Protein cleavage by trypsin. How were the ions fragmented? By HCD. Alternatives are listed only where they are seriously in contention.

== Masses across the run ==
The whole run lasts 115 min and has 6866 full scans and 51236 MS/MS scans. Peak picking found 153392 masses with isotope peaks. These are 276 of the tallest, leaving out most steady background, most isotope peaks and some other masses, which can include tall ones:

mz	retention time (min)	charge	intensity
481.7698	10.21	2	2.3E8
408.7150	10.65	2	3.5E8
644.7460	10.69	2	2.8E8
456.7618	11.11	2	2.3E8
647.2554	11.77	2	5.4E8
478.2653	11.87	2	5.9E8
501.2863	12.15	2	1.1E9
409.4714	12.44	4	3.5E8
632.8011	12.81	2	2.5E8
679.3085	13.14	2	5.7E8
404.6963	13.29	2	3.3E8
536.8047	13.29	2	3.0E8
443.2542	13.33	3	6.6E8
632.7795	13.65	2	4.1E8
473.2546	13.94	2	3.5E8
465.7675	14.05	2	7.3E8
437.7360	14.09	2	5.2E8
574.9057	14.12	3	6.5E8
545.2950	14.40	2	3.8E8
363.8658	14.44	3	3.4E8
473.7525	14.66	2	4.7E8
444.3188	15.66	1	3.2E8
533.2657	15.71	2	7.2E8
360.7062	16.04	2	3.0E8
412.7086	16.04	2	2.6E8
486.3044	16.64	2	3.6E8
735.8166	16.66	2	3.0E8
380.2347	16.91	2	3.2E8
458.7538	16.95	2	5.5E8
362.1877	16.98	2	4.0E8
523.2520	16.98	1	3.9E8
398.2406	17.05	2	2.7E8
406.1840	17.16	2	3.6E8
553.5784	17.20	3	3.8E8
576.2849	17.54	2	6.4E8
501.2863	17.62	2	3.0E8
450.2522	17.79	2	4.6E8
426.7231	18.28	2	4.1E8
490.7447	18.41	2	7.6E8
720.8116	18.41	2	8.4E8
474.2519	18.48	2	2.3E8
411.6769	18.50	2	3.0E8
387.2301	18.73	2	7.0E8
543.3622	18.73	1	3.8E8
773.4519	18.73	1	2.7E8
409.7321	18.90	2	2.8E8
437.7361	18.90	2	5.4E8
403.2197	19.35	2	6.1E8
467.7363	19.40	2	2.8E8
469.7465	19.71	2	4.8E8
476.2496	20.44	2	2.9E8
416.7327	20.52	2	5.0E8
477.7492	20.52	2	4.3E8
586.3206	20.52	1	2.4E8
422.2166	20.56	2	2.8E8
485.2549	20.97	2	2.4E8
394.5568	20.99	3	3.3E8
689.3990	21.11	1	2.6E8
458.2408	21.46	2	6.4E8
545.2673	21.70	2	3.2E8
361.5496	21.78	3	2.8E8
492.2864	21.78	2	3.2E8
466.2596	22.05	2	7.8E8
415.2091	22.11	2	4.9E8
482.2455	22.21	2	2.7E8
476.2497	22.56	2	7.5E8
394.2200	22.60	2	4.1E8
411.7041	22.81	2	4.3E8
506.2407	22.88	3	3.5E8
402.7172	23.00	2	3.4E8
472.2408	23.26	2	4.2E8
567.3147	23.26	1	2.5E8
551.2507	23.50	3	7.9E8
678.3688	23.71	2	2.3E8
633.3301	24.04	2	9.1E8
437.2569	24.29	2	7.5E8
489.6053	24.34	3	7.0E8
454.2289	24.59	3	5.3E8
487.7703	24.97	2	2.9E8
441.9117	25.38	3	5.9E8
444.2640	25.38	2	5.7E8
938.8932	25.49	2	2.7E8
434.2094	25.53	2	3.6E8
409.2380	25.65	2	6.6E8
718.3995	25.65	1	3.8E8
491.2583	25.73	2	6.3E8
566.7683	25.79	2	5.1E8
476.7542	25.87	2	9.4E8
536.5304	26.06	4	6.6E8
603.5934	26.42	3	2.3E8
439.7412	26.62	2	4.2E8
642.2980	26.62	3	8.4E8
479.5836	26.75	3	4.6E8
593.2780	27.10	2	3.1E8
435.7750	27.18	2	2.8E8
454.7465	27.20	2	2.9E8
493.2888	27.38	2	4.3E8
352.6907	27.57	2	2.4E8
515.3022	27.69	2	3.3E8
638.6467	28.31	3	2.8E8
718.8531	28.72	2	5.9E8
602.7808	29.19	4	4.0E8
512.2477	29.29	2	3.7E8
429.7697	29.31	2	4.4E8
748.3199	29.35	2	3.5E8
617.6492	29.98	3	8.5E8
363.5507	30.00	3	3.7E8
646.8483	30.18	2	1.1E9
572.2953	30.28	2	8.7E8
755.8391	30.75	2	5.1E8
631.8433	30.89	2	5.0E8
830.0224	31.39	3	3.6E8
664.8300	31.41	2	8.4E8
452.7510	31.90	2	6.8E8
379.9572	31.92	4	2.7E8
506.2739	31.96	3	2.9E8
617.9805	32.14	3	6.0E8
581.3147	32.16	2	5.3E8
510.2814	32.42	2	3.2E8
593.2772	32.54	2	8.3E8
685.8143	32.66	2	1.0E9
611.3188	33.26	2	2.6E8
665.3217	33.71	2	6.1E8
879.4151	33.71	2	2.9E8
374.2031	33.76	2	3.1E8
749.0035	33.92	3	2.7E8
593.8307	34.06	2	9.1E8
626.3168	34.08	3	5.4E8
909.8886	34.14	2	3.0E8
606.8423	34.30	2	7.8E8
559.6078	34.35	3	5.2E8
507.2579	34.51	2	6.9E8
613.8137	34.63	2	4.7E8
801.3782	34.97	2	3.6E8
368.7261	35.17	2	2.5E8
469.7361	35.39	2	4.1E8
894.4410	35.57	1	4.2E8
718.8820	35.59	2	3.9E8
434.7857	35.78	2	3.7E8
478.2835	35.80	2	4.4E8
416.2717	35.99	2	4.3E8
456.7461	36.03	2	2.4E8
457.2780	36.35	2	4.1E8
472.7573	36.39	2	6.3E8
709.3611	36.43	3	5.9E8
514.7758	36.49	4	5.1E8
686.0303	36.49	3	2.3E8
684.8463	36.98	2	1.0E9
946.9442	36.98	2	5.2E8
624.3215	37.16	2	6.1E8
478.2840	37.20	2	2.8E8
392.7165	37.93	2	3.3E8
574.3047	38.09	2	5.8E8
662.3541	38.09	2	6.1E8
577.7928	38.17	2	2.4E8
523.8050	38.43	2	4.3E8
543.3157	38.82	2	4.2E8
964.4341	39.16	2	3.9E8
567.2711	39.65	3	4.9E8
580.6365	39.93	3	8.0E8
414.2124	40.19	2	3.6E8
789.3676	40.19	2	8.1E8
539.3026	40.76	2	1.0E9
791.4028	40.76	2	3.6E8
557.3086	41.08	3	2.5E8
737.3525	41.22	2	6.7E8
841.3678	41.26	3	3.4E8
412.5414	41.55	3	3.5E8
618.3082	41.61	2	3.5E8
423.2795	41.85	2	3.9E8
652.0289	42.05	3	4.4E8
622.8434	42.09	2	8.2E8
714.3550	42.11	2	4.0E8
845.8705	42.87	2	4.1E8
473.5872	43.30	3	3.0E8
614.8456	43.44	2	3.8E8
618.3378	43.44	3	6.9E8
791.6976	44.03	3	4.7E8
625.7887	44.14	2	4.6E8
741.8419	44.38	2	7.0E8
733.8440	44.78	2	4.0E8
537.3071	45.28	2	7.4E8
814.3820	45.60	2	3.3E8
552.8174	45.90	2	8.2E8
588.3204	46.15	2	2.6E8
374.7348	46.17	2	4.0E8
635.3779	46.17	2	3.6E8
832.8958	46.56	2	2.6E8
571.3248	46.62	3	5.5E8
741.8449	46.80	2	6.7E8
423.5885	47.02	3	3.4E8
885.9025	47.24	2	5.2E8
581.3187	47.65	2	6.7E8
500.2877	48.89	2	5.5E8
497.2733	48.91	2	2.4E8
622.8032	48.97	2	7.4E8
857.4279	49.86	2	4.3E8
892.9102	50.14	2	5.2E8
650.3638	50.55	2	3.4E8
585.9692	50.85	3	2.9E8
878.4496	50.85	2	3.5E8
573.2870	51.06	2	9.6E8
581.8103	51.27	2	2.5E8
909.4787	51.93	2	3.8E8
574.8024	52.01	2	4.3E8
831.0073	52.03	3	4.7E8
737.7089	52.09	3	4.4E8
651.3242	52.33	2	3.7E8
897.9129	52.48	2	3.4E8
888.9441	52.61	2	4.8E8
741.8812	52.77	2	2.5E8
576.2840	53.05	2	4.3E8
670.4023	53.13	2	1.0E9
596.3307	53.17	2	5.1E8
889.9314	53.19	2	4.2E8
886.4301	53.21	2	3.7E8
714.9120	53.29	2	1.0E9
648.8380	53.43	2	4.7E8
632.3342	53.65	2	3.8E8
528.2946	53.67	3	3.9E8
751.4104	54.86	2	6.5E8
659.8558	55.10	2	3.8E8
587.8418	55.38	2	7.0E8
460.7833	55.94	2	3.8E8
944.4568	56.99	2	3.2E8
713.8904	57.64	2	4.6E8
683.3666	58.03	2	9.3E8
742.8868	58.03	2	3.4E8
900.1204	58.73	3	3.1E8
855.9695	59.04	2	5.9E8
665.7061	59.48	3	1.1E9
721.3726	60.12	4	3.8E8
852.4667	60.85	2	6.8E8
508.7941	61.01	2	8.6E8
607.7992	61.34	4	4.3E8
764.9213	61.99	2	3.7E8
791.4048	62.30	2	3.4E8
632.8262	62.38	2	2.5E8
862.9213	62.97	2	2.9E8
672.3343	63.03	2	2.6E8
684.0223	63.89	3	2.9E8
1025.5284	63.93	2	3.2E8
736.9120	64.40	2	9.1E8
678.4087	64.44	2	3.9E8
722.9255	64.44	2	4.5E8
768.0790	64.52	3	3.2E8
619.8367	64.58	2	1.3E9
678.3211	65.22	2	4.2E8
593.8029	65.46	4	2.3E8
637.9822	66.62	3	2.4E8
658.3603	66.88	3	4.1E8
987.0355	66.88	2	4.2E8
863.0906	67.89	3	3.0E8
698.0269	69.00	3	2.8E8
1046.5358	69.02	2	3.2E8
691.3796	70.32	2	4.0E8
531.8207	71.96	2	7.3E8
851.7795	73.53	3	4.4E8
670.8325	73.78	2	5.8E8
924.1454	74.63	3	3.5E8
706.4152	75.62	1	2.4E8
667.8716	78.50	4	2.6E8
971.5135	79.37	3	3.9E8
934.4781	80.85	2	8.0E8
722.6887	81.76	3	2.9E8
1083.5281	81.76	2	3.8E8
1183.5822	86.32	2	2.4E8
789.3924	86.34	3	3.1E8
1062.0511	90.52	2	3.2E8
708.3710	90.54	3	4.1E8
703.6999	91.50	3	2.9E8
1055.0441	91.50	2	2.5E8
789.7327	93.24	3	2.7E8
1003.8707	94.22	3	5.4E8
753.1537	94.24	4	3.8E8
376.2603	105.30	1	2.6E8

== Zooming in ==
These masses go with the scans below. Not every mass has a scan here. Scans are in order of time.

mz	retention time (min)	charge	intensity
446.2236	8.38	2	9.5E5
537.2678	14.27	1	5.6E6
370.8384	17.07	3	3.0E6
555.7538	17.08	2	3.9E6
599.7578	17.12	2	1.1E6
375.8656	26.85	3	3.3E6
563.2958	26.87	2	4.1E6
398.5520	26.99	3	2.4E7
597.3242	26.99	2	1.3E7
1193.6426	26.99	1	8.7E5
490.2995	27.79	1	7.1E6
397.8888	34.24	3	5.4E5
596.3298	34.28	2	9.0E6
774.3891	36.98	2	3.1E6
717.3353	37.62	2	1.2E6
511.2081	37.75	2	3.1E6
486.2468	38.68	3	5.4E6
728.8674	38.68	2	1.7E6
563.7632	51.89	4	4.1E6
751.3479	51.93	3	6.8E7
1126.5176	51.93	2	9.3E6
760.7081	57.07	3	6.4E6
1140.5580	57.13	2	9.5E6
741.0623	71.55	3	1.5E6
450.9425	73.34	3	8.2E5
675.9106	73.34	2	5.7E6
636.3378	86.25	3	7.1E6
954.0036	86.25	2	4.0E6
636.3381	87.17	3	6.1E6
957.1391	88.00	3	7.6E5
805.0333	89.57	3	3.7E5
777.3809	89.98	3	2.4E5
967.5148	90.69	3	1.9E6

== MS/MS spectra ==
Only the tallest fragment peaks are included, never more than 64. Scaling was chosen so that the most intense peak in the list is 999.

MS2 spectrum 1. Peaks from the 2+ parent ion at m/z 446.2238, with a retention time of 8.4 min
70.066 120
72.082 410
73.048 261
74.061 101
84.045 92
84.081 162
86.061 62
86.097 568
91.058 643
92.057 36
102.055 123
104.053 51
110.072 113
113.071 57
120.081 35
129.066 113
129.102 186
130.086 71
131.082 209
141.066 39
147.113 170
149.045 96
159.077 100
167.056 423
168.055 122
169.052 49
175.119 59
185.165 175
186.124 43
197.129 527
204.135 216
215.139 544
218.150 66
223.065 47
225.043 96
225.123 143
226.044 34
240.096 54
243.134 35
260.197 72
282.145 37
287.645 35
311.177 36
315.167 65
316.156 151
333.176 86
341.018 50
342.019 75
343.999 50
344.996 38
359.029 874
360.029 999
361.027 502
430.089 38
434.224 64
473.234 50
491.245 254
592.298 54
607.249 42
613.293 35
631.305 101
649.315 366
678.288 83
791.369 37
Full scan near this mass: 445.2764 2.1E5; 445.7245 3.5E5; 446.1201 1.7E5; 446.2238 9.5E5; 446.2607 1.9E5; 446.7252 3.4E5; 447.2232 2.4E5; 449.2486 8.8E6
Putative IDs:
- EIGTGTEGK | 0.99
Marked peaks: 147.113 [y1 +K]; 204.135 [y2 +G]; 333.176 [y3 +E]; 434.224 [y4 +T]; 491.245 [y5 +G]; 592.298 [y6 +T]; 649.315 [y7 +G]; 243.134 [b2 +EI]; 129.102 [y1-H2O]; 130.086 [y1-NH3]; 186.124 [y2-H2O]; 315.167 [y3-H2O]; 473.234 [y5-H2O]; 287.645 [y6-H2O 2+]; 631.305 [y7-H2O]; 225.123 [b2-H2O]; 282.145 [b3-H2O]; 102.055 [a1]; 215.139 [a2]; 74.061 [T immonium]; 84.045 [E-H2O immonium]; 84.081 [K-NH3 immonium]; 86.097 [L/I immonium]

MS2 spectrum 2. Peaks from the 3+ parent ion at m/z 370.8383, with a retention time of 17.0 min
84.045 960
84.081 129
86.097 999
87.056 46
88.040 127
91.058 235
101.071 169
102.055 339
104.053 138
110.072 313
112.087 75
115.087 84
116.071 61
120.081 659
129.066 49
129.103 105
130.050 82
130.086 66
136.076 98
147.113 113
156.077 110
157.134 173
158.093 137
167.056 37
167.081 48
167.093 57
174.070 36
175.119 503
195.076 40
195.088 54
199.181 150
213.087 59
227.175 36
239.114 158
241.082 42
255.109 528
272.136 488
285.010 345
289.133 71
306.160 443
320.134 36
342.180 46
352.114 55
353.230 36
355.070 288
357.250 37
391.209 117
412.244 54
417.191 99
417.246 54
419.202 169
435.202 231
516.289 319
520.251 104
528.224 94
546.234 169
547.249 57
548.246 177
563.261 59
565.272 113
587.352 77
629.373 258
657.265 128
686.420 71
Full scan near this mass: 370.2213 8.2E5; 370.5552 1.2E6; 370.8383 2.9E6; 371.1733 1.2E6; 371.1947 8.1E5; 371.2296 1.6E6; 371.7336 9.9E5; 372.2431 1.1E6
Putative IDs:
- DRFEQEMR | 0.99
Marked peaks: 175.119 [y1 +R]; 306.160 [y2 +M]; 435.202 [y3 +E]; 563.261 [y4 +Q]; 272.136 [b2 +DR]; 419.202 [b3 +F]; 548.246 [b4 +E]; 158.093 [y1-NH3]; 289.133 [y2-NH3]; 417.191 [y3-H2O]; 546.234 [y4-NH3]; 255.109 [b2-NH3]; 88.040 [a1]; 391.209 [a3]; 520.251 [a4]; 84.045 [E-H2O immonium]; 101.071 [Q immonium]; 102.055 [E immonium]; 104.053 [M immonium]; 112.087 [R-NH3 immonium]; 120.081 [F immonium]

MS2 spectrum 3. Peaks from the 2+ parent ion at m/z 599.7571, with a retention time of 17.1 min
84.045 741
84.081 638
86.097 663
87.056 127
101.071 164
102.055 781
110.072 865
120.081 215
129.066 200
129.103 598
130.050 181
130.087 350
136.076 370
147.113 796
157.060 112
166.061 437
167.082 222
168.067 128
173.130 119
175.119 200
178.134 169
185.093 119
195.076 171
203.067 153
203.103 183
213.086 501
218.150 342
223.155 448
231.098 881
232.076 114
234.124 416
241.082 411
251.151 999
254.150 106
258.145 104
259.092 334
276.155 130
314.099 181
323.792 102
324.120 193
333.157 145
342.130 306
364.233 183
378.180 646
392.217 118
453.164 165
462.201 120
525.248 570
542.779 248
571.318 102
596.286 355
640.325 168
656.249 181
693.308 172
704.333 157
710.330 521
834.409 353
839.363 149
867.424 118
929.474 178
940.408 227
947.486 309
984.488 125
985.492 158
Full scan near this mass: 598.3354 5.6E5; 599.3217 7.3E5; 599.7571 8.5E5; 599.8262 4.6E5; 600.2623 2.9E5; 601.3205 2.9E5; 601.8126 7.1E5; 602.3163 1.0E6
Putative IDs:
- EETENAFC(cam)AK | 0.99
Marked peaks: 147.113 [y1 +K]; 218.150 [y2 +A]; 378.180 [y3 +C(cam)]; 525.248 [y4 +F]; 596.286 [y5 +A]; 710.330 [y6 +N]; 259.092 [b2 +EE]; 129.103 [y1-H2O]; 130.087 [y1-NH3]; 693.308 [y6-NH3]; 462.201 [y8-NH3 2+]; 241.082 [b2-H2O]; 342.130 [b3-H2O]; 656.249 [b6-H2O]; 102.055 [a1]; 231.098 [a2]; 333.157 [NAF internal]; 84.045 [E-H2O immonium]; 84.081 [K-NH3 immonium]; 87.056 [N immonium]; 120.081 [F immonium]

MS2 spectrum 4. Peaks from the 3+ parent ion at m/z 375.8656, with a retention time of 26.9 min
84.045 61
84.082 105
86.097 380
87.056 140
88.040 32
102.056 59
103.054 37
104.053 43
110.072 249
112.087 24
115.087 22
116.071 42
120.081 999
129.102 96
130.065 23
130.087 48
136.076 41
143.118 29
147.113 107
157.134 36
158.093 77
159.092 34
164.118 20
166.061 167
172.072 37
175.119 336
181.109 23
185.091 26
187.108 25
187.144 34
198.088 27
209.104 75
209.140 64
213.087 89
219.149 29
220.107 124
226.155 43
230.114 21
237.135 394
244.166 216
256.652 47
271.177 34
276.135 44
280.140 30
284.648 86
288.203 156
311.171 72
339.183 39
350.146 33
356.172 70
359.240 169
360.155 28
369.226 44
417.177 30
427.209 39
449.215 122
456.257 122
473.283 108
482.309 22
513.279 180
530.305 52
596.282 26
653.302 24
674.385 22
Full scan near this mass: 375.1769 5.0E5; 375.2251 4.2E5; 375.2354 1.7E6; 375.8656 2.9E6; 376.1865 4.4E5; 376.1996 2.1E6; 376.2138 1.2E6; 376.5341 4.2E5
Putative IDs:
- VHPDFGNALR | 0.99
Marked peaks: 175.119 [y1 +R]; 288.203 [y2 +L]; 359.240 [y3 +A]; 473.283 [y4 +N]; 530.305 [y5 +G]; 237.135 [b2 +VH]; 449.215 [b4 +PD]; 596.282 [b5 +F]; 653.302 [b6 +G]; 158.093 [y1-NH3]; 271.177 [y2-NH3]; 456.257 [y4-NH3]; 513.279 [y5-NH3]; 209.140 [a2]; 172.072 [GN internal]; 185.091 [PD-CO internal]; 213.087 [PD internal]; 350.146 [HPD internal]; 360.155 [PDF internal]; 417.177 [PDFG internal]; 86.097 [L/I immonium]; 87.056 [N immonium]; 88.040 [D immonium]; 110.072 [H immonium]; 112.087 [R-NH3 immonium]; 120.081 [F immonium]

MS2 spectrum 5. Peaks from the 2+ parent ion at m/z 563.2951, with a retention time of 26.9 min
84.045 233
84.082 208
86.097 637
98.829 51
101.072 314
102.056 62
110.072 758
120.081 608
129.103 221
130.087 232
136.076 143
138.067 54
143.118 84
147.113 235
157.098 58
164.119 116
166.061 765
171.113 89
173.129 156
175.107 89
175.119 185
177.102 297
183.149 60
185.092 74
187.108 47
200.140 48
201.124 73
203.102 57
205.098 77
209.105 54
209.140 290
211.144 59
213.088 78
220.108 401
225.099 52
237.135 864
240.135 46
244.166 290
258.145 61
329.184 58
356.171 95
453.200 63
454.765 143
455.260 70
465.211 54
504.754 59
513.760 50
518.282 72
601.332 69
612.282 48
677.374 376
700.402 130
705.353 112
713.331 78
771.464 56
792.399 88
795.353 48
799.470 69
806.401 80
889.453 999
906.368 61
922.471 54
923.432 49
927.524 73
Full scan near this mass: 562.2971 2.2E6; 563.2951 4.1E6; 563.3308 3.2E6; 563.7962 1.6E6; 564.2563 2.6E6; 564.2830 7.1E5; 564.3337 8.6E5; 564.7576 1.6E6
Putative IDs:
- VHPDFGNALR | 0.99
Marked peaks: 175.119 [y1 +R]; 677.374 [y6]; 792.399 [y7 +D]; 889.453 [y8 +P]; 513.760 [y9 2+ +H]; 237.135 [b2 +VH]; 504.754 [y9-H2O 2+]; 209.140 [a2]; 177.102 [FG-CO internal]; 185.092 [PD-CO internal]; 205.098 [FG internal]; 213.088 [PD internal]; 86.097 [L/I immonium]; 110.072 [H immonium]; 120.081 [F immonium]

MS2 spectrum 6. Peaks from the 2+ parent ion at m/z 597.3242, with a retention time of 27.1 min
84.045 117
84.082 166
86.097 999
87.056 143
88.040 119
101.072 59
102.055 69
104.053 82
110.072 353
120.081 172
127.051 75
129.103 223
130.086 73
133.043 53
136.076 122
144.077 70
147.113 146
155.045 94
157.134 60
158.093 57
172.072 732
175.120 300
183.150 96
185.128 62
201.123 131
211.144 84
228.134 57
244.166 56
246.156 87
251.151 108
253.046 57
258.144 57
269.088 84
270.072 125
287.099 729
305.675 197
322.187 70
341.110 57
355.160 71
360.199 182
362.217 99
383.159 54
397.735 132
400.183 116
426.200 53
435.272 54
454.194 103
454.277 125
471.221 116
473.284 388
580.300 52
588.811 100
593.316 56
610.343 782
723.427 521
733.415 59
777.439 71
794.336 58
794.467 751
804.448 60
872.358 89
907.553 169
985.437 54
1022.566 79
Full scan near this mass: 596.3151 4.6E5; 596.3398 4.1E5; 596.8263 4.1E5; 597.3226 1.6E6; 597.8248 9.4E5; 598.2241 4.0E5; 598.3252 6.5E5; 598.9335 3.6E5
Putative IDs:
- NGDIALHLNAR | 0.99
Marked peaks: 175.120 [y1 +R]; 246.156 [y2 +A]; 360.199 [y3 +N]; 473.284 [y4 +L]; 610.343 [y5 +H]; 305.675 [y5 2+]; 723.427 [y6 +L]; 362.217 [y6 2+]; 794.467 [y7 +A]; 397.735 [y7 2+]; 907.553 [y8 +I]; 454.277 [y8 2+]; 1022.566 [y9 +D]; 172.072 [b2 +NG]; 287.099 [b3 +D]; 400.183 [b4 +I]; 471.221 [b5 +A]; 158.093 [y1-NH3]; 593.316 [y5-NH3]; 777.439 [y7-NH3]; 155.045 [b2-NH3]; 269.088 [b3-H2O]; 270.072 [b3-NH3]; 383.159 [b4-NH3]; 454.194 [b5-NH3]; 87.056 [a1]; 144.077 [a2]; 588.811 [precursor-NH3 2+]; 157.134 [IA-CO internal]; 185.128 [IA internal]; 228.134 [LN internal]; 251.151 [LH internal]; 322.187 [ALH internal]; 435.272 [IALH internal]; 86.097 [L/I immonium]; 88.040 [D immonium]; 110.072 [H immonium]

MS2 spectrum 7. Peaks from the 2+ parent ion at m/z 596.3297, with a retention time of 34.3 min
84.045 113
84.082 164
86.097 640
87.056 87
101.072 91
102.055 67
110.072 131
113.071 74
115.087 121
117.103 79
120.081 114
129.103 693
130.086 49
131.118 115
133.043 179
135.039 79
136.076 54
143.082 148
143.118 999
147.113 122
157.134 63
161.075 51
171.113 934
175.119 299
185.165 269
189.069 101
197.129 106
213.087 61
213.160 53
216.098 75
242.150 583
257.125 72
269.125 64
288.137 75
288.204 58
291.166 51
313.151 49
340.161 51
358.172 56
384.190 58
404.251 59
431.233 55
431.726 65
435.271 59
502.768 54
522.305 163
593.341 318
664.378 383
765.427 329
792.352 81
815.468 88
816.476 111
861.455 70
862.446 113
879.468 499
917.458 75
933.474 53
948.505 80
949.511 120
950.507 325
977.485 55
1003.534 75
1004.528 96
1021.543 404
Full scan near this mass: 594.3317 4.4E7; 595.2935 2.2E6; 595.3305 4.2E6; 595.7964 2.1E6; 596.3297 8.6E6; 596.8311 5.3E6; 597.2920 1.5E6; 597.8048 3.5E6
Putative IDs:
- AVAANTAASFIR | 0.99
Marked peaks: 175.119 [y1 +R]; 288.204 [y2 +I]; 435.271 [y3 +F]; 522.305 [y4 +S]; 593.341 [y5 +A]; 664.378 [y6 +A]; 765.427 [y7 +T]; 879.468 [y8 +N]; 950.507 [y9 +A]; 1021.543 [y10 +A]; 171.113 [b2 +AV]; 242.150 [b3 +A]; 861.455 [y8-H2O]; 862.446 [y8-NH3]; 431.233 [y8-H2O 2+]; 431.726 [y8-NH3 2+]; 933.474 [y9-NH3]; 1003.534 [y10-H2O]; 143.118 [a2]; 115.087 [AA-CO internal]; 143.082 [AA internal]; 216.098 [NT internal]; 257.125 [AAN internal]; 358.172 [AANT internal]; 86.097 [L/I immonium]; 87.056 [N immonium]; 120.081 [F immonium]

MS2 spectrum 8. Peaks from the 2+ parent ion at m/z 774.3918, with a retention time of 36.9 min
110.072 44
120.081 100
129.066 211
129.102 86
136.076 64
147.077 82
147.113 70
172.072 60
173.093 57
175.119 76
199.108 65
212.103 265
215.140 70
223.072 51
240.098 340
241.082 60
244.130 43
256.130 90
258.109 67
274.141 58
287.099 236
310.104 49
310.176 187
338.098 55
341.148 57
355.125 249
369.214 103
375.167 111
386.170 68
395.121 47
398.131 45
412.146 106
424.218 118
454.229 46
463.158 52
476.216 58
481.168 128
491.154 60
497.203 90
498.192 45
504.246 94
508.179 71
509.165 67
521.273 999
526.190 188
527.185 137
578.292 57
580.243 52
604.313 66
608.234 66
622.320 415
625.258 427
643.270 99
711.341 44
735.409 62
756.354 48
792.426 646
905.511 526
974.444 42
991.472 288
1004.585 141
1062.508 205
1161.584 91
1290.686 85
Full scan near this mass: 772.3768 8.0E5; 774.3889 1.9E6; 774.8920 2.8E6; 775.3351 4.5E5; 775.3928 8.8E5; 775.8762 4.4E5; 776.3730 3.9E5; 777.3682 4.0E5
Putative IDs:
- EQDGNVIGITPNYK | 0.99
Marked peaks: 147.113 [y1 +K]; 310.176 [y2 +Y]; 424.218 [y3 +N]; 521.273 [y4 +P]; 622.320 [y5 +T]; 735.409 [y6 +I]; 792.426 [y7 +G]; 905.511 [y8 +I]; 1004.585 [y9 +V]; 258.109 [b2 +EQ]; 643.270 [b6]; 756.354 [b7 +I]; 129.102 [y1-H2O]; 504.246 [y4-NH3]; 604.313 [y5-H2O]; 240.098 [b2-H2O]; 241.082 [b2-NH3]; 355.125 [b3-H2O]; 412.146 [b4-H2O]; 526.190 [b5-H2O]; 625.258 [b6-H2O]; 172.072 [GN internal]; 199.108 [TP internal]; 212.103 [PN internal]; 215.140 [IT internal]; 287.099 [DGN internal]; 369.214 [GITP internal]; 375.167 [PNY internal]; 386.170 [DGNV internal]; 476.216 [TPNY internal]; 136.076 [Y immonium]

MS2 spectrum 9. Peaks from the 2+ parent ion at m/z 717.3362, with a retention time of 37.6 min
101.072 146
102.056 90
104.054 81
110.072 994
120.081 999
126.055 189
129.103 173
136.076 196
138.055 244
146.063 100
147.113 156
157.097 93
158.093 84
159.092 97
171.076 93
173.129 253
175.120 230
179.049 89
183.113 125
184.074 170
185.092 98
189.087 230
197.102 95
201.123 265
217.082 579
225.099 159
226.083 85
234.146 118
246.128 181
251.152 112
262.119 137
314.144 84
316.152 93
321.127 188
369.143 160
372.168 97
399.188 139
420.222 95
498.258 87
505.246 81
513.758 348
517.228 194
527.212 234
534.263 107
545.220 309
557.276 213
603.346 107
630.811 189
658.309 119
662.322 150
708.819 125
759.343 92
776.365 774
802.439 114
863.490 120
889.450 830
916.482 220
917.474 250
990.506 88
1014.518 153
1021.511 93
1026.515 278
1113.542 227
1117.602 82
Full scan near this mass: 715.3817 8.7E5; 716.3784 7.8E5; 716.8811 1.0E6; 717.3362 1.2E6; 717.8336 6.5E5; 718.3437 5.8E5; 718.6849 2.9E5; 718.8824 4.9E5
Putative IDs:
- (ac)-MFSHLNQNTSGR | 0.99
Marked peaks: 175.120 [y1 +R]; 420.222 [y4 +TSG]; 534.263 [y5 +N]; 662.322 [y6 +Q]; 776.365 [y7 +N]; 889.450 [y8 +L]; 1026.515 [y9 +H]; 513.758 [y9 2+]; 1113.542 [y10 +S]; 557.276 [y10 2+]; 630.811 [y11 2+ +F]; 321.127 [b2 +(ac)-MF]; 545.220 [b4 +SH]; 658.309 [b5 +L]; 158.093 [y1-NH3]; 759.343 [y7-NH3]; 505.246 [y9-NH3 2+]; 527.212 [b4-H2O]; 146.063 [a1]; 517.228 [a4]; 708.819 [precursor-NH3 2+]; 171.076 [TS-H2O internal]; 189.087 [TS internal]; 197.102 [SH-CO internal]; 225.099 [SH internal]; 251.152 [HL internal]; 372.168 [FSH internal]; 101.072 [Q immonium]; 104.054 [M immonium]; 110.072 [H immonium]; 120.081 [F immonium]
Likely interfering peptide: SEVTVNAQLQQSK, charge 2, m/z 716.38; its peaks: 147.113 [y1]; 217.082 [b2]; 234.146 [y2]; 316.152 [b3]; 603.346 [y5]; 802.439 [y7]; 916.482 [y8]

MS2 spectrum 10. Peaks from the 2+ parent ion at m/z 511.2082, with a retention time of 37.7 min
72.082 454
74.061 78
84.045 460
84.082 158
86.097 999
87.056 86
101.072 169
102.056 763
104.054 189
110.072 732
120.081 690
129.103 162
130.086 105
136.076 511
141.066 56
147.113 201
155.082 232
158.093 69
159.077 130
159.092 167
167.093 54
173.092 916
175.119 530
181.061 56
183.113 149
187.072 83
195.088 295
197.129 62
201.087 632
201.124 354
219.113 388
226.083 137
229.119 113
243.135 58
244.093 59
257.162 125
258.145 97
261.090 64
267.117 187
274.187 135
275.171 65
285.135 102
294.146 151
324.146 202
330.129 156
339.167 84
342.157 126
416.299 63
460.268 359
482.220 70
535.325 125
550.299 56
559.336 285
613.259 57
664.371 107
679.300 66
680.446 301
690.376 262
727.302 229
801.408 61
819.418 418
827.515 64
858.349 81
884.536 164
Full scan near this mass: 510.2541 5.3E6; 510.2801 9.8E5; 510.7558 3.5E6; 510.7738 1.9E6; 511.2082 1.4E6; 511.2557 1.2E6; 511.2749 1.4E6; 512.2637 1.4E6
Putative IDs:
- YMNMFC(cam)R | 0.99
Marked peaks: 175.119 [y1 +R]; 482.220 [y3 +FC(cam)]; 613.259 [y4 +M]; 727.302 [y5 +N]; 858.349 [y6 +M]; 158.093 [y1-NH3]; 267.117 [a2]; 87.056 [N immonium]; 104.054 [M immonium]; 120.081 [F immonium]; 136.076 [Y immonium]

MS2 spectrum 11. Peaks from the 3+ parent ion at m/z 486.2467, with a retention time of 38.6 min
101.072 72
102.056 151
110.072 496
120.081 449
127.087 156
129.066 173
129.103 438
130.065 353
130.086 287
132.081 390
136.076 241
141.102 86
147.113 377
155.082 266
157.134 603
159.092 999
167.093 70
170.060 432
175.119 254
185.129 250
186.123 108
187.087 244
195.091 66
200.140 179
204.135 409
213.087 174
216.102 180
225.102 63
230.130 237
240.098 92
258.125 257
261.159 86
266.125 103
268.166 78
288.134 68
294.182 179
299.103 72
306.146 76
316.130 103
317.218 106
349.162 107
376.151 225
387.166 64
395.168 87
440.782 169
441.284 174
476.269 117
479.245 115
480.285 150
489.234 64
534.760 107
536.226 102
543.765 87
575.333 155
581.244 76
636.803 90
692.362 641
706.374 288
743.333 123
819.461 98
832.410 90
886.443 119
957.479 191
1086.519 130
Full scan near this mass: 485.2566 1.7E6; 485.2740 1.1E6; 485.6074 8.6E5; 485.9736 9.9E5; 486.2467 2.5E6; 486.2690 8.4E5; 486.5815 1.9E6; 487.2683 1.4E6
Putative IDs:
- IAWEAGHPDYLGK | 0.99
Marked peaks: 147.113 [y1 +K]; 204.135 [y2 +G]; 317.218 [y3 +L]; 480.285 [y4 +Y]; 692.362 [y6 +PD]; 886.443 [y8 +GH]; 957.479 [y9 +A]; 479.245 [y9 2+]; 1086.519 [y10 +E]; 543.765 [y10 2+]; 636.803 [y11 2+ +W]; 185.129 [b2 +IA]; 129.103 [y1-H2O]; 130.086 [y1-NH3]; 186.123 [y2-H2O]; 534.760 [y10-H2O 2+]; 157.134 [a2]; 101.072 [AG-CO internal]; 129.066 [AG internal]; 213.087 [PD internal]; 230.130 [AW-CO internal]; 258.125 [AW internal]; 266.125 [AGH internal]; 288.134 [WE-CO internal]; 316.130 [WE internal]; 376.151 [PDY internal]; 387.166 [AWE internal]; 395.168 [EAGH internal]; 489.234 [PDYL internal]; 102.056 [E immonium]; 110.072 [H immonium]; 136.076 [Y immonium]; 159.092 [W immonium]

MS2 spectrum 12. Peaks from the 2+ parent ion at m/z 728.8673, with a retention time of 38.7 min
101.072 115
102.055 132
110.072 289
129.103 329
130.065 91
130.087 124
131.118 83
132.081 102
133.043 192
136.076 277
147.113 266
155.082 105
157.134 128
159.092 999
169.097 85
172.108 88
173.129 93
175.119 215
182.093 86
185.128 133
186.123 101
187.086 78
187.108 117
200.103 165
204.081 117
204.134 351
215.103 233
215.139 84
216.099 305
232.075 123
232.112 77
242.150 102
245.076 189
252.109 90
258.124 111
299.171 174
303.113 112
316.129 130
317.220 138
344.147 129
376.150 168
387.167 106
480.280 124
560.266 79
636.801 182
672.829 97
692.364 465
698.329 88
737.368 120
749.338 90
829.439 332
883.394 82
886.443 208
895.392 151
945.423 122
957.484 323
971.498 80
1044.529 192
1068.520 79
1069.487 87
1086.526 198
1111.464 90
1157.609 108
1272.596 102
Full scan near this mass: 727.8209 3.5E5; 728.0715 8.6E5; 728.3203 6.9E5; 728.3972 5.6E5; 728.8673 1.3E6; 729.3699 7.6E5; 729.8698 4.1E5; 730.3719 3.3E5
The same neutral mass as scan 11, in a different charge state and at about the same time. The peaks in common include scan 11's y2, y3, y4, y6, y8, y9, y10 and y11 2+.
Putative IDs:
- IAWEAGHPDYLGK | 0.99
Marked peaks: 147.113 [y1 +K]; 204.134 [y2 +G]; 317.220 [y3 +L]; 480.280 [y4 +Y]; 692.364 [y6 +PD]; 886.443 [y8 +GH]; 957.484 [y9 +A]; 1086.526 [y10 +E]; 1272.596 [y11 +W]; 636.801 [y11 2+]; 185.128 [b2 +IA]; 129.103 [y1-H2O]; 130.087 [y1-NH3]; 186.123 [y2-H2O]; 187.108 [y2-NH3]; 1068.520 [y10-H2O]; 1069.487 [y10-NH3]; 157.134 [a2]; 258.124 [AW internal]; 316.129 [WE internal]; 376.150 [PDY internal]; 387.167 [AWE internal]; 102.055 [E immonium]; 110.072 [H immonium]; 136.076 [Y immonium]; 159.092 [W immonium]

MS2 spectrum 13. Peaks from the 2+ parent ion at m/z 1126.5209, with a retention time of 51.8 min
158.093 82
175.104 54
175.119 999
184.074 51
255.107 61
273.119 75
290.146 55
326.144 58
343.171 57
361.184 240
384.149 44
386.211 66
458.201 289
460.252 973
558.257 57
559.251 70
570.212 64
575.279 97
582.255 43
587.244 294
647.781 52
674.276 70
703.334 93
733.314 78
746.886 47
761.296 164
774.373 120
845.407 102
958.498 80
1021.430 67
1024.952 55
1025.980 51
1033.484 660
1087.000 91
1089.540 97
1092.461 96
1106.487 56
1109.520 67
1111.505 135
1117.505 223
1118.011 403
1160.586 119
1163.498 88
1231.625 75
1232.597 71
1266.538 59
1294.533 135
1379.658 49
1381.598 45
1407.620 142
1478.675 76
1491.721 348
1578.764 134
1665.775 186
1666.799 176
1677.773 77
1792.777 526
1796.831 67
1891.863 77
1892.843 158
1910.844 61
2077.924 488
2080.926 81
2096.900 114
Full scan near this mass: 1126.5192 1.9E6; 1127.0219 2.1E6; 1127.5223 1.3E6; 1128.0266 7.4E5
Putative IDs:
- ADRDESSPYAAMLAAQDVADR | 0.99
Marked peaks: 175.119 [y1 +R]; 290.146 [y2 +D]; 361.184 [y3 +A]; 460.252 [y4 +V]; 575.279 [y5 +D]; 703.334 [y6 +Q]; 774.373 [y7 +A]; 845.407 [y8 +A]; 958.498 [y9 +L]; 1089.540 [y10 +M]; 1160.586 [y11 +A]; 1231.625 [y12 +A]; 1491.721 [y14 +PY]; 1578.764 [y15 +S]; 1665.775 [y16 +S]; 1033.484 [y19 2+ +RDE]; 343.171 [b3 +ADR]; 458.201 [b4 +D]; 587.244 [b5 +E]; 674.276 [b6 +S]; 761.296 [b7 +S]; 1021.430 [b9 +PY]; 1092.461 [b10 +A]; 1163.498 [b11 +A]; 582.255 [b11 2+]; 1294.533 [b12 +M]; 647.781 [b12 2+]; 1407.620 [b13 +L]; 1478.675 [b14 +A]; 1677.773 [b16 +AQ]; 1792.777 [b17 +D]; 1891.863 [b18 +V]; 2077.924 [b20 +AD]; 158.093 [y1-NH3]; 273.119 [y2-NH3]; 558.257 [y5-NH3]; 1892.843 [y18-NH3]; 1024.952 [y19-NH3 2+]; 326.144 [b3-NH3]; 570.212 [b5-NH3]; 559.251 [a5]; 733.314 [a7]; 1266.538 [a12]; 1117.505 [precursor-H2O 2+]; 1118.011 [precursor-NH3 2+]

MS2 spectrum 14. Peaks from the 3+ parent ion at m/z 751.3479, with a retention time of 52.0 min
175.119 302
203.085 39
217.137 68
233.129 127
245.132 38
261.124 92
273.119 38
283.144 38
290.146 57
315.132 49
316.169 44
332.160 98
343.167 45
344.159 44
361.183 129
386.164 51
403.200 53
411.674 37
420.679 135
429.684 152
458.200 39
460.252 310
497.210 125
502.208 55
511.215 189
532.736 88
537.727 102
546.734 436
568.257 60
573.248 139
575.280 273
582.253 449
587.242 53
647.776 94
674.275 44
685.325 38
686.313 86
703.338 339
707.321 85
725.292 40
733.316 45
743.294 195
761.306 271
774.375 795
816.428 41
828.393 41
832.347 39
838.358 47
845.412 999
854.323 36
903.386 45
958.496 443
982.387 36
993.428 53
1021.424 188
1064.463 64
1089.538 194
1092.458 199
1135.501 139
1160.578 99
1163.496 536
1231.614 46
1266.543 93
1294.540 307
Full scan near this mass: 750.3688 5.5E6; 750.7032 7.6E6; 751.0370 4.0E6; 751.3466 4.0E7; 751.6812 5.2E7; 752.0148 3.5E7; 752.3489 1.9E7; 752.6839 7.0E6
The same neutral mass as scan 13, in a different charge state and at about the same time. The peaks in common include that scan's y5, y6, y7, y8, y9, y10, y11 and y12.
Putative IDs:
- ADRDESSPYAAMLAAQDVADR | 0.99
Marked peaks: 175.119 [y1 +R]; 290.146 [y2 +D]; 361.183 [y3 +A]; 460.252 [y4 +V]; 575.280 [y5 +D]; 703.338 [y6 +Q]; 774.375 [y7 +A]; 845.412 [y8 +A]; 958.496 [y9 +L]; 1089.538 [y10 +M]; 1160.578 [y11 +A]; 1231.614 [y12 +A]; 458.200 [b4]; 587.242 [b5 +E]; 674.275 [b6 +S]; 761.306 [b7 +S]; 429.684 [b8 2+ +P]; 1021.424 [b9 +Y]; 511.215 [b9 2+]; 1092.458 [b10 +A]; 546.734 [b10 2+]; 1163.496 [b11 +A]; 582.253 [b11 2+]; 1294.540 [b12 +M]; 647.776 [b12 2+]; 273.119 [y2-NH3]; 344.159 [y3-NH3]; 685.325 [y6-H2O]; 686.313 [y6-NH3]; 828.393 [y8-NH3]; 743.294 [b7-H2O]; 420.679 [b8-H2O 2+]; 502.208 [b9-H2O 2+]; 537.727 [b10-H2O 2+]; 573.248 [b11-H2O 2+]; 733.316 [a7]; 993.428 [a9]; 1064.463 [a10]; 1135.501 [a11]; 1266.543 [a12]; 203.085 [AM internal]; 217.137 [ML-CO internal]; 233.129 [PY-CO internal]; 245.132 [ML internal]; 261.124 [PY internal]; 315.132 [AQD internal]; 316.169 [AML internal]; 332.160 [PYA internal]; 403.200 [PYAA internal]

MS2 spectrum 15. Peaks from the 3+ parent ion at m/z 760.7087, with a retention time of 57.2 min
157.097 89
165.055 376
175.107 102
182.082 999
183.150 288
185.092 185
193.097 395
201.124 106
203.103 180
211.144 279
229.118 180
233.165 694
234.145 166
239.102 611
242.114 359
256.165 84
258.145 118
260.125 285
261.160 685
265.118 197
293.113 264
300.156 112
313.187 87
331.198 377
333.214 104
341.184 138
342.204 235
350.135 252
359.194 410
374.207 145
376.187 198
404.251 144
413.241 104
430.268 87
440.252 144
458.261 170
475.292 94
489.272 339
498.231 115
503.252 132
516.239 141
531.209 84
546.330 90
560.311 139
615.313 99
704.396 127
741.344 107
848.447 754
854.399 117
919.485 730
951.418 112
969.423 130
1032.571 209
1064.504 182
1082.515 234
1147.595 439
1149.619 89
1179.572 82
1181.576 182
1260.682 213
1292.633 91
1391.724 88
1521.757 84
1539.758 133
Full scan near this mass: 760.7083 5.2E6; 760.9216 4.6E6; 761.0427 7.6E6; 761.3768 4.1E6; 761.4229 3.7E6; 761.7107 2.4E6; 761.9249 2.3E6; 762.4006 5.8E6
Putative IDs:
- TTGVVLDSGDGVTHTVPIYEGY | 0.90
Marked peaks: 182.082 [y1 +Y]; 239.102 [y2 +G]; 531.209 [y4 +YE]; 741.344 [y6 +PI]; 1179.572 [y10]; 203.103 [b2 +TT]; 260.125 [b3 +G]; 359.194 [b4 +V]; 458.261 [b5 +V]; 1539.758 [b16]; 350.135 [y3-H2O]; 185.092 [b2-H2O]; 242.114 [b3-H2O]; 341.184 [b4-H2O]; 440.252 [b5-H2O]; 1521.757 [b16-H2O]; 175.107 [a2]; 331.198 [a4]; 430.268 [a5]; 256.165 [GVV internal]; 258.145 [TGV internal]; 374.207 [PIY internal]; 503.252 [PIYE internal]

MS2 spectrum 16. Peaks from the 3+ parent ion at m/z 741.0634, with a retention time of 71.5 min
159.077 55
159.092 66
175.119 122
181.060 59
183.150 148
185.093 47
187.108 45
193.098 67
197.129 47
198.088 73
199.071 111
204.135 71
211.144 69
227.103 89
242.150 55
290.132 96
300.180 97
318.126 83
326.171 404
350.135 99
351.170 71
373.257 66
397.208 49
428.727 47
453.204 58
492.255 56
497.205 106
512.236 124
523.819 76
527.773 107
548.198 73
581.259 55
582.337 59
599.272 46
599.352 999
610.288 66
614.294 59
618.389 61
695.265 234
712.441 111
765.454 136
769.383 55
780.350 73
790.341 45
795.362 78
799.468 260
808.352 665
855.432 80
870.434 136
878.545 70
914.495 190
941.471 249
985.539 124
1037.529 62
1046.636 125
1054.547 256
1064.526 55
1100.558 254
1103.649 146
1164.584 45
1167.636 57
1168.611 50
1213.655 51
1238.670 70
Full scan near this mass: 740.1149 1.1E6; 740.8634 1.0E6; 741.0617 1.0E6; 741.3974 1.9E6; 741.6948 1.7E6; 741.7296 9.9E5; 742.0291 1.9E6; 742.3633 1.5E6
Putative IDs:
- SPINMAQLQAIIATEENHIK | 0.90
Marked peaks: 769.383 [y6]; 870.434 [y7 +T]; 941.471 [y8 +A]; 527.773 [y9 2+ +I]; 1238.670 [y11 +AI]; 185.093 [b2 +SP]; 614.294 [b6]; 855.432 [b8 +QL]; 1054.547 [b10 +QA]; 1167.636 [b11 +I]; 1037.529 [b10-NH3]

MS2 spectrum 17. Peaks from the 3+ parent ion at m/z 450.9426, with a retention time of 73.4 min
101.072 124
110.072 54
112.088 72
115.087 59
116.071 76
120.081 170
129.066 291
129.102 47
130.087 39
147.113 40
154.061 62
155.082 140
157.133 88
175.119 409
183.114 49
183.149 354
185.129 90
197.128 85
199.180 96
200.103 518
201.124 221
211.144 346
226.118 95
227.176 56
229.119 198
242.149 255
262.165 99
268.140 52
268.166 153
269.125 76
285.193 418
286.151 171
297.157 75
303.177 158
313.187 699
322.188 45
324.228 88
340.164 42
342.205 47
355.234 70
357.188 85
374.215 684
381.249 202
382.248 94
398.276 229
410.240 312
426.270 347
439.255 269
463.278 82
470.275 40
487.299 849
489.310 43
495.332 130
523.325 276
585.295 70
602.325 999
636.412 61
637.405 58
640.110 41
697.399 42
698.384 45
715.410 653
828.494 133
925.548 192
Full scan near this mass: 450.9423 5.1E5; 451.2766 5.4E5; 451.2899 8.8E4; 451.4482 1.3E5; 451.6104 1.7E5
Putative IDs:
- AGALIPLLDLAQR | 0.99
Marked peaks: 175.119 [y1 +R]; 303.177 [y2 +Q]; 374.215 [y3 +A]; 487.299 [y4 +L]; 602.325 [y5 +D]; 715.410 [y6 +L]; 828.494 [y7 +L]; 925.548 [y8 +P]; 463.278 [y8 2+]; 129.066 [b2 +AG]; 200.103 [b3 +A]; 313.187 [b4 +L]; 426.270 [b5 +I]; 523.325 [b6 +P]; 636.412 [b7 +L]; 286.151 [y2-NH3]; 357.188 [y3-NH3]; 470.275 [y4-NH3]; 585.295 [y5-NH3]; 697.399 [y6-H2O]; 698.384 [y6-NH3]; 101.072 [a2]; 285.193 [a4]; 398.276 [a5]; 495.332 [a6]; 157.133 [AL-CO internal]; 183.149 [IP-CO internal]; 185.129 [AL internal]; 199.180 [LI-CO internal]; 201.124 [LD-CO internal]; 211.144 [IP internal]; 227.176 [LI internal]; 229.119 [LD internal]; 242.149 [GAL internal]; 324.228 [LIP internal]; 342.205 [LLD internal]; 355.234 [GALI internal]; 439.255 [PLLD internal]; 112.088 [R-NH3 immonium]

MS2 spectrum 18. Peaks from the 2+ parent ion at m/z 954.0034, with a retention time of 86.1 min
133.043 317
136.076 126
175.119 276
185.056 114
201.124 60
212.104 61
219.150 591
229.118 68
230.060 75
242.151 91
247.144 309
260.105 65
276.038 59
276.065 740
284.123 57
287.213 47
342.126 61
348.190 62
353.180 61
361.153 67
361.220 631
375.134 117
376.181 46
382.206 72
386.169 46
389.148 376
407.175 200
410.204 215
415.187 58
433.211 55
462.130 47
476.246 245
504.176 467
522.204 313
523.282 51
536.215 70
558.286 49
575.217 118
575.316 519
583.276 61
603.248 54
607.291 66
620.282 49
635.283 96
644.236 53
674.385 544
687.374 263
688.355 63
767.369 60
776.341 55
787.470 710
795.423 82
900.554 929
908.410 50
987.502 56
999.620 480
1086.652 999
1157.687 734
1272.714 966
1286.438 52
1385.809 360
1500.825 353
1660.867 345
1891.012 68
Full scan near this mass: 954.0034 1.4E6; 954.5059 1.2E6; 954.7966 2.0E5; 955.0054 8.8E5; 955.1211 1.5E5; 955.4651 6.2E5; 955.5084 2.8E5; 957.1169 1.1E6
Putative IDs:
- FVC(cam)DLDASVLLVVDSVR | 0.99
Marked peaks: 175.119 [y1 +R]; 361.220 [y3 +SV]; 476.246 [y4 +D]; 575.316 [y5 +V]; 674.385 [y6 +V]; 787.470 [y7 +L]; 900.554 [y8 +L]; 999.620 [y9 +V]; 1086.652 [y10 +S]; 1157.687 [y11 +A]; 1272.714 [y12 +D]; 1385.809 [y13 +L]; 1500.825 [y14 +D]; 1660.867 [y15 +C(cam)]; 247.144 [b2 +FV]; 407.175 [b3 +C(cam)]; 522.204 [b4 +D]; 635.283 [b5 +L]; 558.286 [y5-NH3]; 219.150 [a2]; 607.291 [a5]; 201.124 [DL-CO internal]; 229.118 [DL internal]; 260.105 [VC(cam) internal]; 276.065 [C(cam)D internal]; 375.134 [VC(cam)D internal]; 389.148 [C(cam)DL internal]; 504.176 [C(cam)DLD internal]; 133.043 [C(cam) immonium]

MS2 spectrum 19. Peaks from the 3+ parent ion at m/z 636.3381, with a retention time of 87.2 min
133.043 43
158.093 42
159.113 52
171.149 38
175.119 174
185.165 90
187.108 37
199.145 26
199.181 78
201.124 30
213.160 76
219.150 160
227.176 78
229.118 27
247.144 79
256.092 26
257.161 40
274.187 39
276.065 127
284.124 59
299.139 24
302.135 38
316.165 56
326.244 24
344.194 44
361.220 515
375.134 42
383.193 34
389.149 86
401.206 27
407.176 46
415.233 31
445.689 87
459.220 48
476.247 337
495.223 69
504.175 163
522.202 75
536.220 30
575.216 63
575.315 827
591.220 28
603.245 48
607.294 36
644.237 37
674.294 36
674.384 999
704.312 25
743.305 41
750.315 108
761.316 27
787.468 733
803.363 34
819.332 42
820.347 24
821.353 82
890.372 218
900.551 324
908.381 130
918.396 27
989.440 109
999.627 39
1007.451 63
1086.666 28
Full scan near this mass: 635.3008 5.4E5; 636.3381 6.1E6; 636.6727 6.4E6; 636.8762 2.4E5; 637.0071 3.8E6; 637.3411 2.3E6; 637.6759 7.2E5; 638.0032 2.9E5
The same neutral mass as scan 18, at another charge. Recurring here: scan 18's y1, y3, y4, y5, y6, y7, y8 and y9.
Putative IDs:
- FVC(cam)DLDASVLLVVDSVR | 0.99
Marked peaks: 175.119 [y1 +R]; 274.187 [y2 +V]; 361.220 [y3 +S]; 476.247 [y4 +D]; 575.315 [y5 +V]; 674.384 [y6 +V]; 787.468 [y7 +L]; 900.551 [y8 +L]; 999.627 [y9 +V]; 247.144 [b2 +FV]; 407.176 [b3 +C(cam)]; 522.202 [b4 +D]; 750.315 [b6 +LD]; 821.353 [b7 +A]; 908.381 [b8 +S]; 1007.451 [b9 +V]; 158.093 [y1-NH3]; 257.161 [y2-NH3]; 344.194 [y3-NH3]; 459.220 [y4-NH3]; 890.372 [b8-H2O]; 989.440 [b9-H2O]; 219.150 [a2]; 159.113 [SV-CO internal]; 171.149 [VV-CO internal]; 185.165 [VL-CO internal]; 187.108 [SV internal]; 199.145 [VV internal]; 199.181 [LL-CO internal]; 201.124 [DL-CO internal]; 213.160 [VL internal]; 227.176 [LL internal]; 229.118 [DL internal]; 276.065 [C(cam)D internal]; 284.124 [VDS-H2O internal]; 302.135 [VDS internal]; 326.244 [VLL internal]; 375.134 [VC(cam)D internal]; 389.149 [C(cam)DL internal]; 401.206 [VVDS internal]; 504.175 [C(cam)DLD internal]; 133.043 [C(cam) immonium]

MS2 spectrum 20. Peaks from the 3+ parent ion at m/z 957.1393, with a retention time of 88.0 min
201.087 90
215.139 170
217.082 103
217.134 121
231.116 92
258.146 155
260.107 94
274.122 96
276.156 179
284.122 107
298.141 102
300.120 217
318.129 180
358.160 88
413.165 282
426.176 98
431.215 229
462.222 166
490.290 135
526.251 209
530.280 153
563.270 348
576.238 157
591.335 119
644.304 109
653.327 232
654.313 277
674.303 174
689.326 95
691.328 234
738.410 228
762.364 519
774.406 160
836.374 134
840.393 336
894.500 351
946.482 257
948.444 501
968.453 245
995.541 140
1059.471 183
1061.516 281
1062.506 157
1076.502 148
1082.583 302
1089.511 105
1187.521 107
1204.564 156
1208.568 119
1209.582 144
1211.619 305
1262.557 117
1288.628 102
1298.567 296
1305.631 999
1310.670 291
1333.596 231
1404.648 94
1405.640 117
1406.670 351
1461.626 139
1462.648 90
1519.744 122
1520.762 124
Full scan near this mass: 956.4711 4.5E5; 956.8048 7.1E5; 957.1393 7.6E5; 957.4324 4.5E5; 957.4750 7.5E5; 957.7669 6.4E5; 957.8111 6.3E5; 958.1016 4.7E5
Putative IDs:
- VMTDEIFGPVVC(cam)ITPFDTAEEVIER picked at isotope +2 | 0.99
Marked peaks: 774.406 [y6]; 946.482 [y8 +TA]; 1061.516 [y9 +D]; 1208.568 [y10 +F]; 1305.631 [y11 +P]; 653.327 [y11 2+]; 1406.670 [y12 +T]; 1519.744 [y13 +I]; 840.393 [y14 2+ +C(cam)]; 231.116 [b2 +VM]; 576.238 [b5 +TDE]; 689.326 [b6 +I]; 836.374 [b7 +F]; 1089.511 [b10 +GPV]; 1288.628 [y11-NH3]; 644.304 [y11-H2O 2+]; 358.160 [DEI internal]

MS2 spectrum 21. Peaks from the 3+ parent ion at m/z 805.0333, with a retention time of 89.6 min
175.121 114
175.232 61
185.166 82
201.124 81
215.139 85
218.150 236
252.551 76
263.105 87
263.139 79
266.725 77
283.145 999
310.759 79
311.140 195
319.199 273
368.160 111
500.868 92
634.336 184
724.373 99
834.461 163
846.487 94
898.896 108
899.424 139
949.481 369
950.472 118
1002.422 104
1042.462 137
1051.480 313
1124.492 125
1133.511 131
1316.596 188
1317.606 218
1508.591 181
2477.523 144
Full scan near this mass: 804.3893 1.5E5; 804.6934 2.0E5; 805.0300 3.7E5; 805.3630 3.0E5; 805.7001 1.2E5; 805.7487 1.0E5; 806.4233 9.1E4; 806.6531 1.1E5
Putative IDs: unassigned

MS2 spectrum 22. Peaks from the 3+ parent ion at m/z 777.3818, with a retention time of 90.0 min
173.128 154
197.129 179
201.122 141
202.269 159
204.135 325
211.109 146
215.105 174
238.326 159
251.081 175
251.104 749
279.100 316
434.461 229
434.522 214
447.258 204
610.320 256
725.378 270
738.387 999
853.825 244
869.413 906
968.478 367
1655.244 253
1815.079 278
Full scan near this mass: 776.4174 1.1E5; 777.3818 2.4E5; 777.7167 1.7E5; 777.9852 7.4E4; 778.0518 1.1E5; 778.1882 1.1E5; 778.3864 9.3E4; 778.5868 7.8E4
Putative IDs:
- DYVDGVGDTLDLVVMGAYSGVGK | 0.90
Marked peaks: 204.135 [y2 +GK]; 447.258 [y5 +SGV]; 610.320 [y6 +Y]; 738.387 [y8 +GA]; 869.413 [y9 +M]; 968.478 [y10 +V]; 279.100 [b2 +DY]; 251.104 [a2]; 215.105 [VD internal]

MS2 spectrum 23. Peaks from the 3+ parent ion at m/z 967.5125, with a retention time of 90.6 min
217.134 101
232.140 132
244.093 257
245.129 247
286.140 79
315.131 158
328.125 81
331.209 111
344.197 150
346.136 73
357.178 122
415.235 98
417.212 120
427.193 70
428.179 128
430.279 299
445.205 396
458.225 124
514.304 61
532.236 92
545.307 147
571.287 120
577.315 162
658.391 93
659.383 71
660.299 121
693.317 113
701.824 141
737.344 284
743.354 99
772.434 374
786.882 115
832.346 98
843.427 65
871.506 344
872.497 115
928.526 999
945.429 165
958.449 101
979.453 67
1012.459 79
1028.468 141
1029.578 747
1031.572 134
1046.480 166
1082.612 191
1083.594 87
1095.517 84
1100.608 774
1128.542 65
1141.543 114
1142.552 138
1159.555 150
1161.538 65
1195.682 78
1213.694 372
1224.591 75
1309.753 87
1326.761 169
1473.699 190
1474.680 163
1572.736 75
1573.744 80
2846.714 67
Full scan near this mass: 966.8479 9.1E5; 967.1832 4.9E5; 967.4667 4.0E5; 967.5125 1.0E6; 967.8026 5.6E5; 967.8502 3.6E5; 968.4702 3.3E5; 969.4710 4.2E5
Putative IDs: no peptide assigned
Part of the spectrum fits: SGSNVSQGDITIQDAVLLATGVNIDVVGR, charge 3, m/z 966.85; its peaks: 232.140 [y2]; 331.209 [y3]; 346.136 [b4]; 430.279 [y4]; 445.205 [b5]; 532.236 [b6]; 545.307 [y5]; 658.391 [y6]; 660.299 [b7]; 772.434 [y7]; 832.346 [b9]; 928.526 [y9]; 945.429 [b10]; 1046.480 [b11]; 1100.608 [y11]; 1159.555 [b12]; 1213.694 [y12]

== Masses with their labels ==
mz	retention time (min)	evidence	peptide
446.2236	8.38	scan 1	EIGTGTEGK
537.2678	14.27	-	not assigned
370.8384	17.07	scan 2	DRFEQEMR
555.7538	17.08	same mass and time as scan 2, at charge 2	DRFEQEMR
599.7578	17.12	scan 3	EETENAFC(cam)AK
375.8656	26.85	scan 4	VHPDFGNALR
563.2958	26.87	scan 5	VHPDFGNALR
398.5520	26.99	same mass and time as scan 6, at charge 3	NGDIALHLNAR
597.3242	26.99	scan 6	NGDIALHLNAR
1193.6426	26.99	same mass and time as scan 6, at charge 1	NGDIALHLNAR
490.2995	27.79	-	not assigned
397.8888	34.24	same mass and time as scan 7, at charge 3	AVAANTAASFIR
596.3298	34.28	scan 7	AVAANTAASFIR
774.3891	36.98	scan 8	EQDGNVIGITPNYK
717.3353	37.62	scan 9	(ac)-MFSHLNQNTSGR
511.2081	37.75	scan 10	YMNMFC(cam)R
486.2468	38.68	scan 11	IAWEAGHPDYLGK
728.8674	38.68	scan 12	IAWEAGHPDYLGK
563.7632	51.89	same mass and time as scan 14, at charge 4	ADRDESSPYAAMLAAQDVADR
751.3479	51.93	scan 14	ADRDESSPYAAMLAAQDVADR
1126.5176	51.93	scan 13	ADRDESSPYAAMLAAQDVADR
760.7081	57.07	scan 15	TTGVVLDSGDGVTHTVPIYEGY
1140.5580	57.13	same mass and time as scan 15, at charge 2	TTGVVLDSGDGVTHTVPIYEGY
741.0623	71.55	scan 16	SPINMAQLQAIIATEENHIK
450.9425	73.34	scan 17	AGALIPLLDLAQR
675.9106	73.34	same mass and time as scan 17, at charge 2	AGALIPLLDLAQR
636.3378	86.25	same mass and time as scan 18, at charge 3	FVC(cam)DLDASVLLVVDSVR
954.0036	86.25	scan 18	FVC(cam)DLDASVLLVVDSVR
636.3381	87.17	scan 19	FVC(cam)DLDASVLLVVDSVR
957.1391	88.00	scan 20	VMTDEIFGPVVC(cam)ITPFDTAEEVIER picked at isotope +2
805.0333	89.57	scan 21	not assigned
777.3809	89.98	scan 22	DYVDGVGDTLDLVVMGAYSGVGK
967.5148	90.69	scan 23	not assigned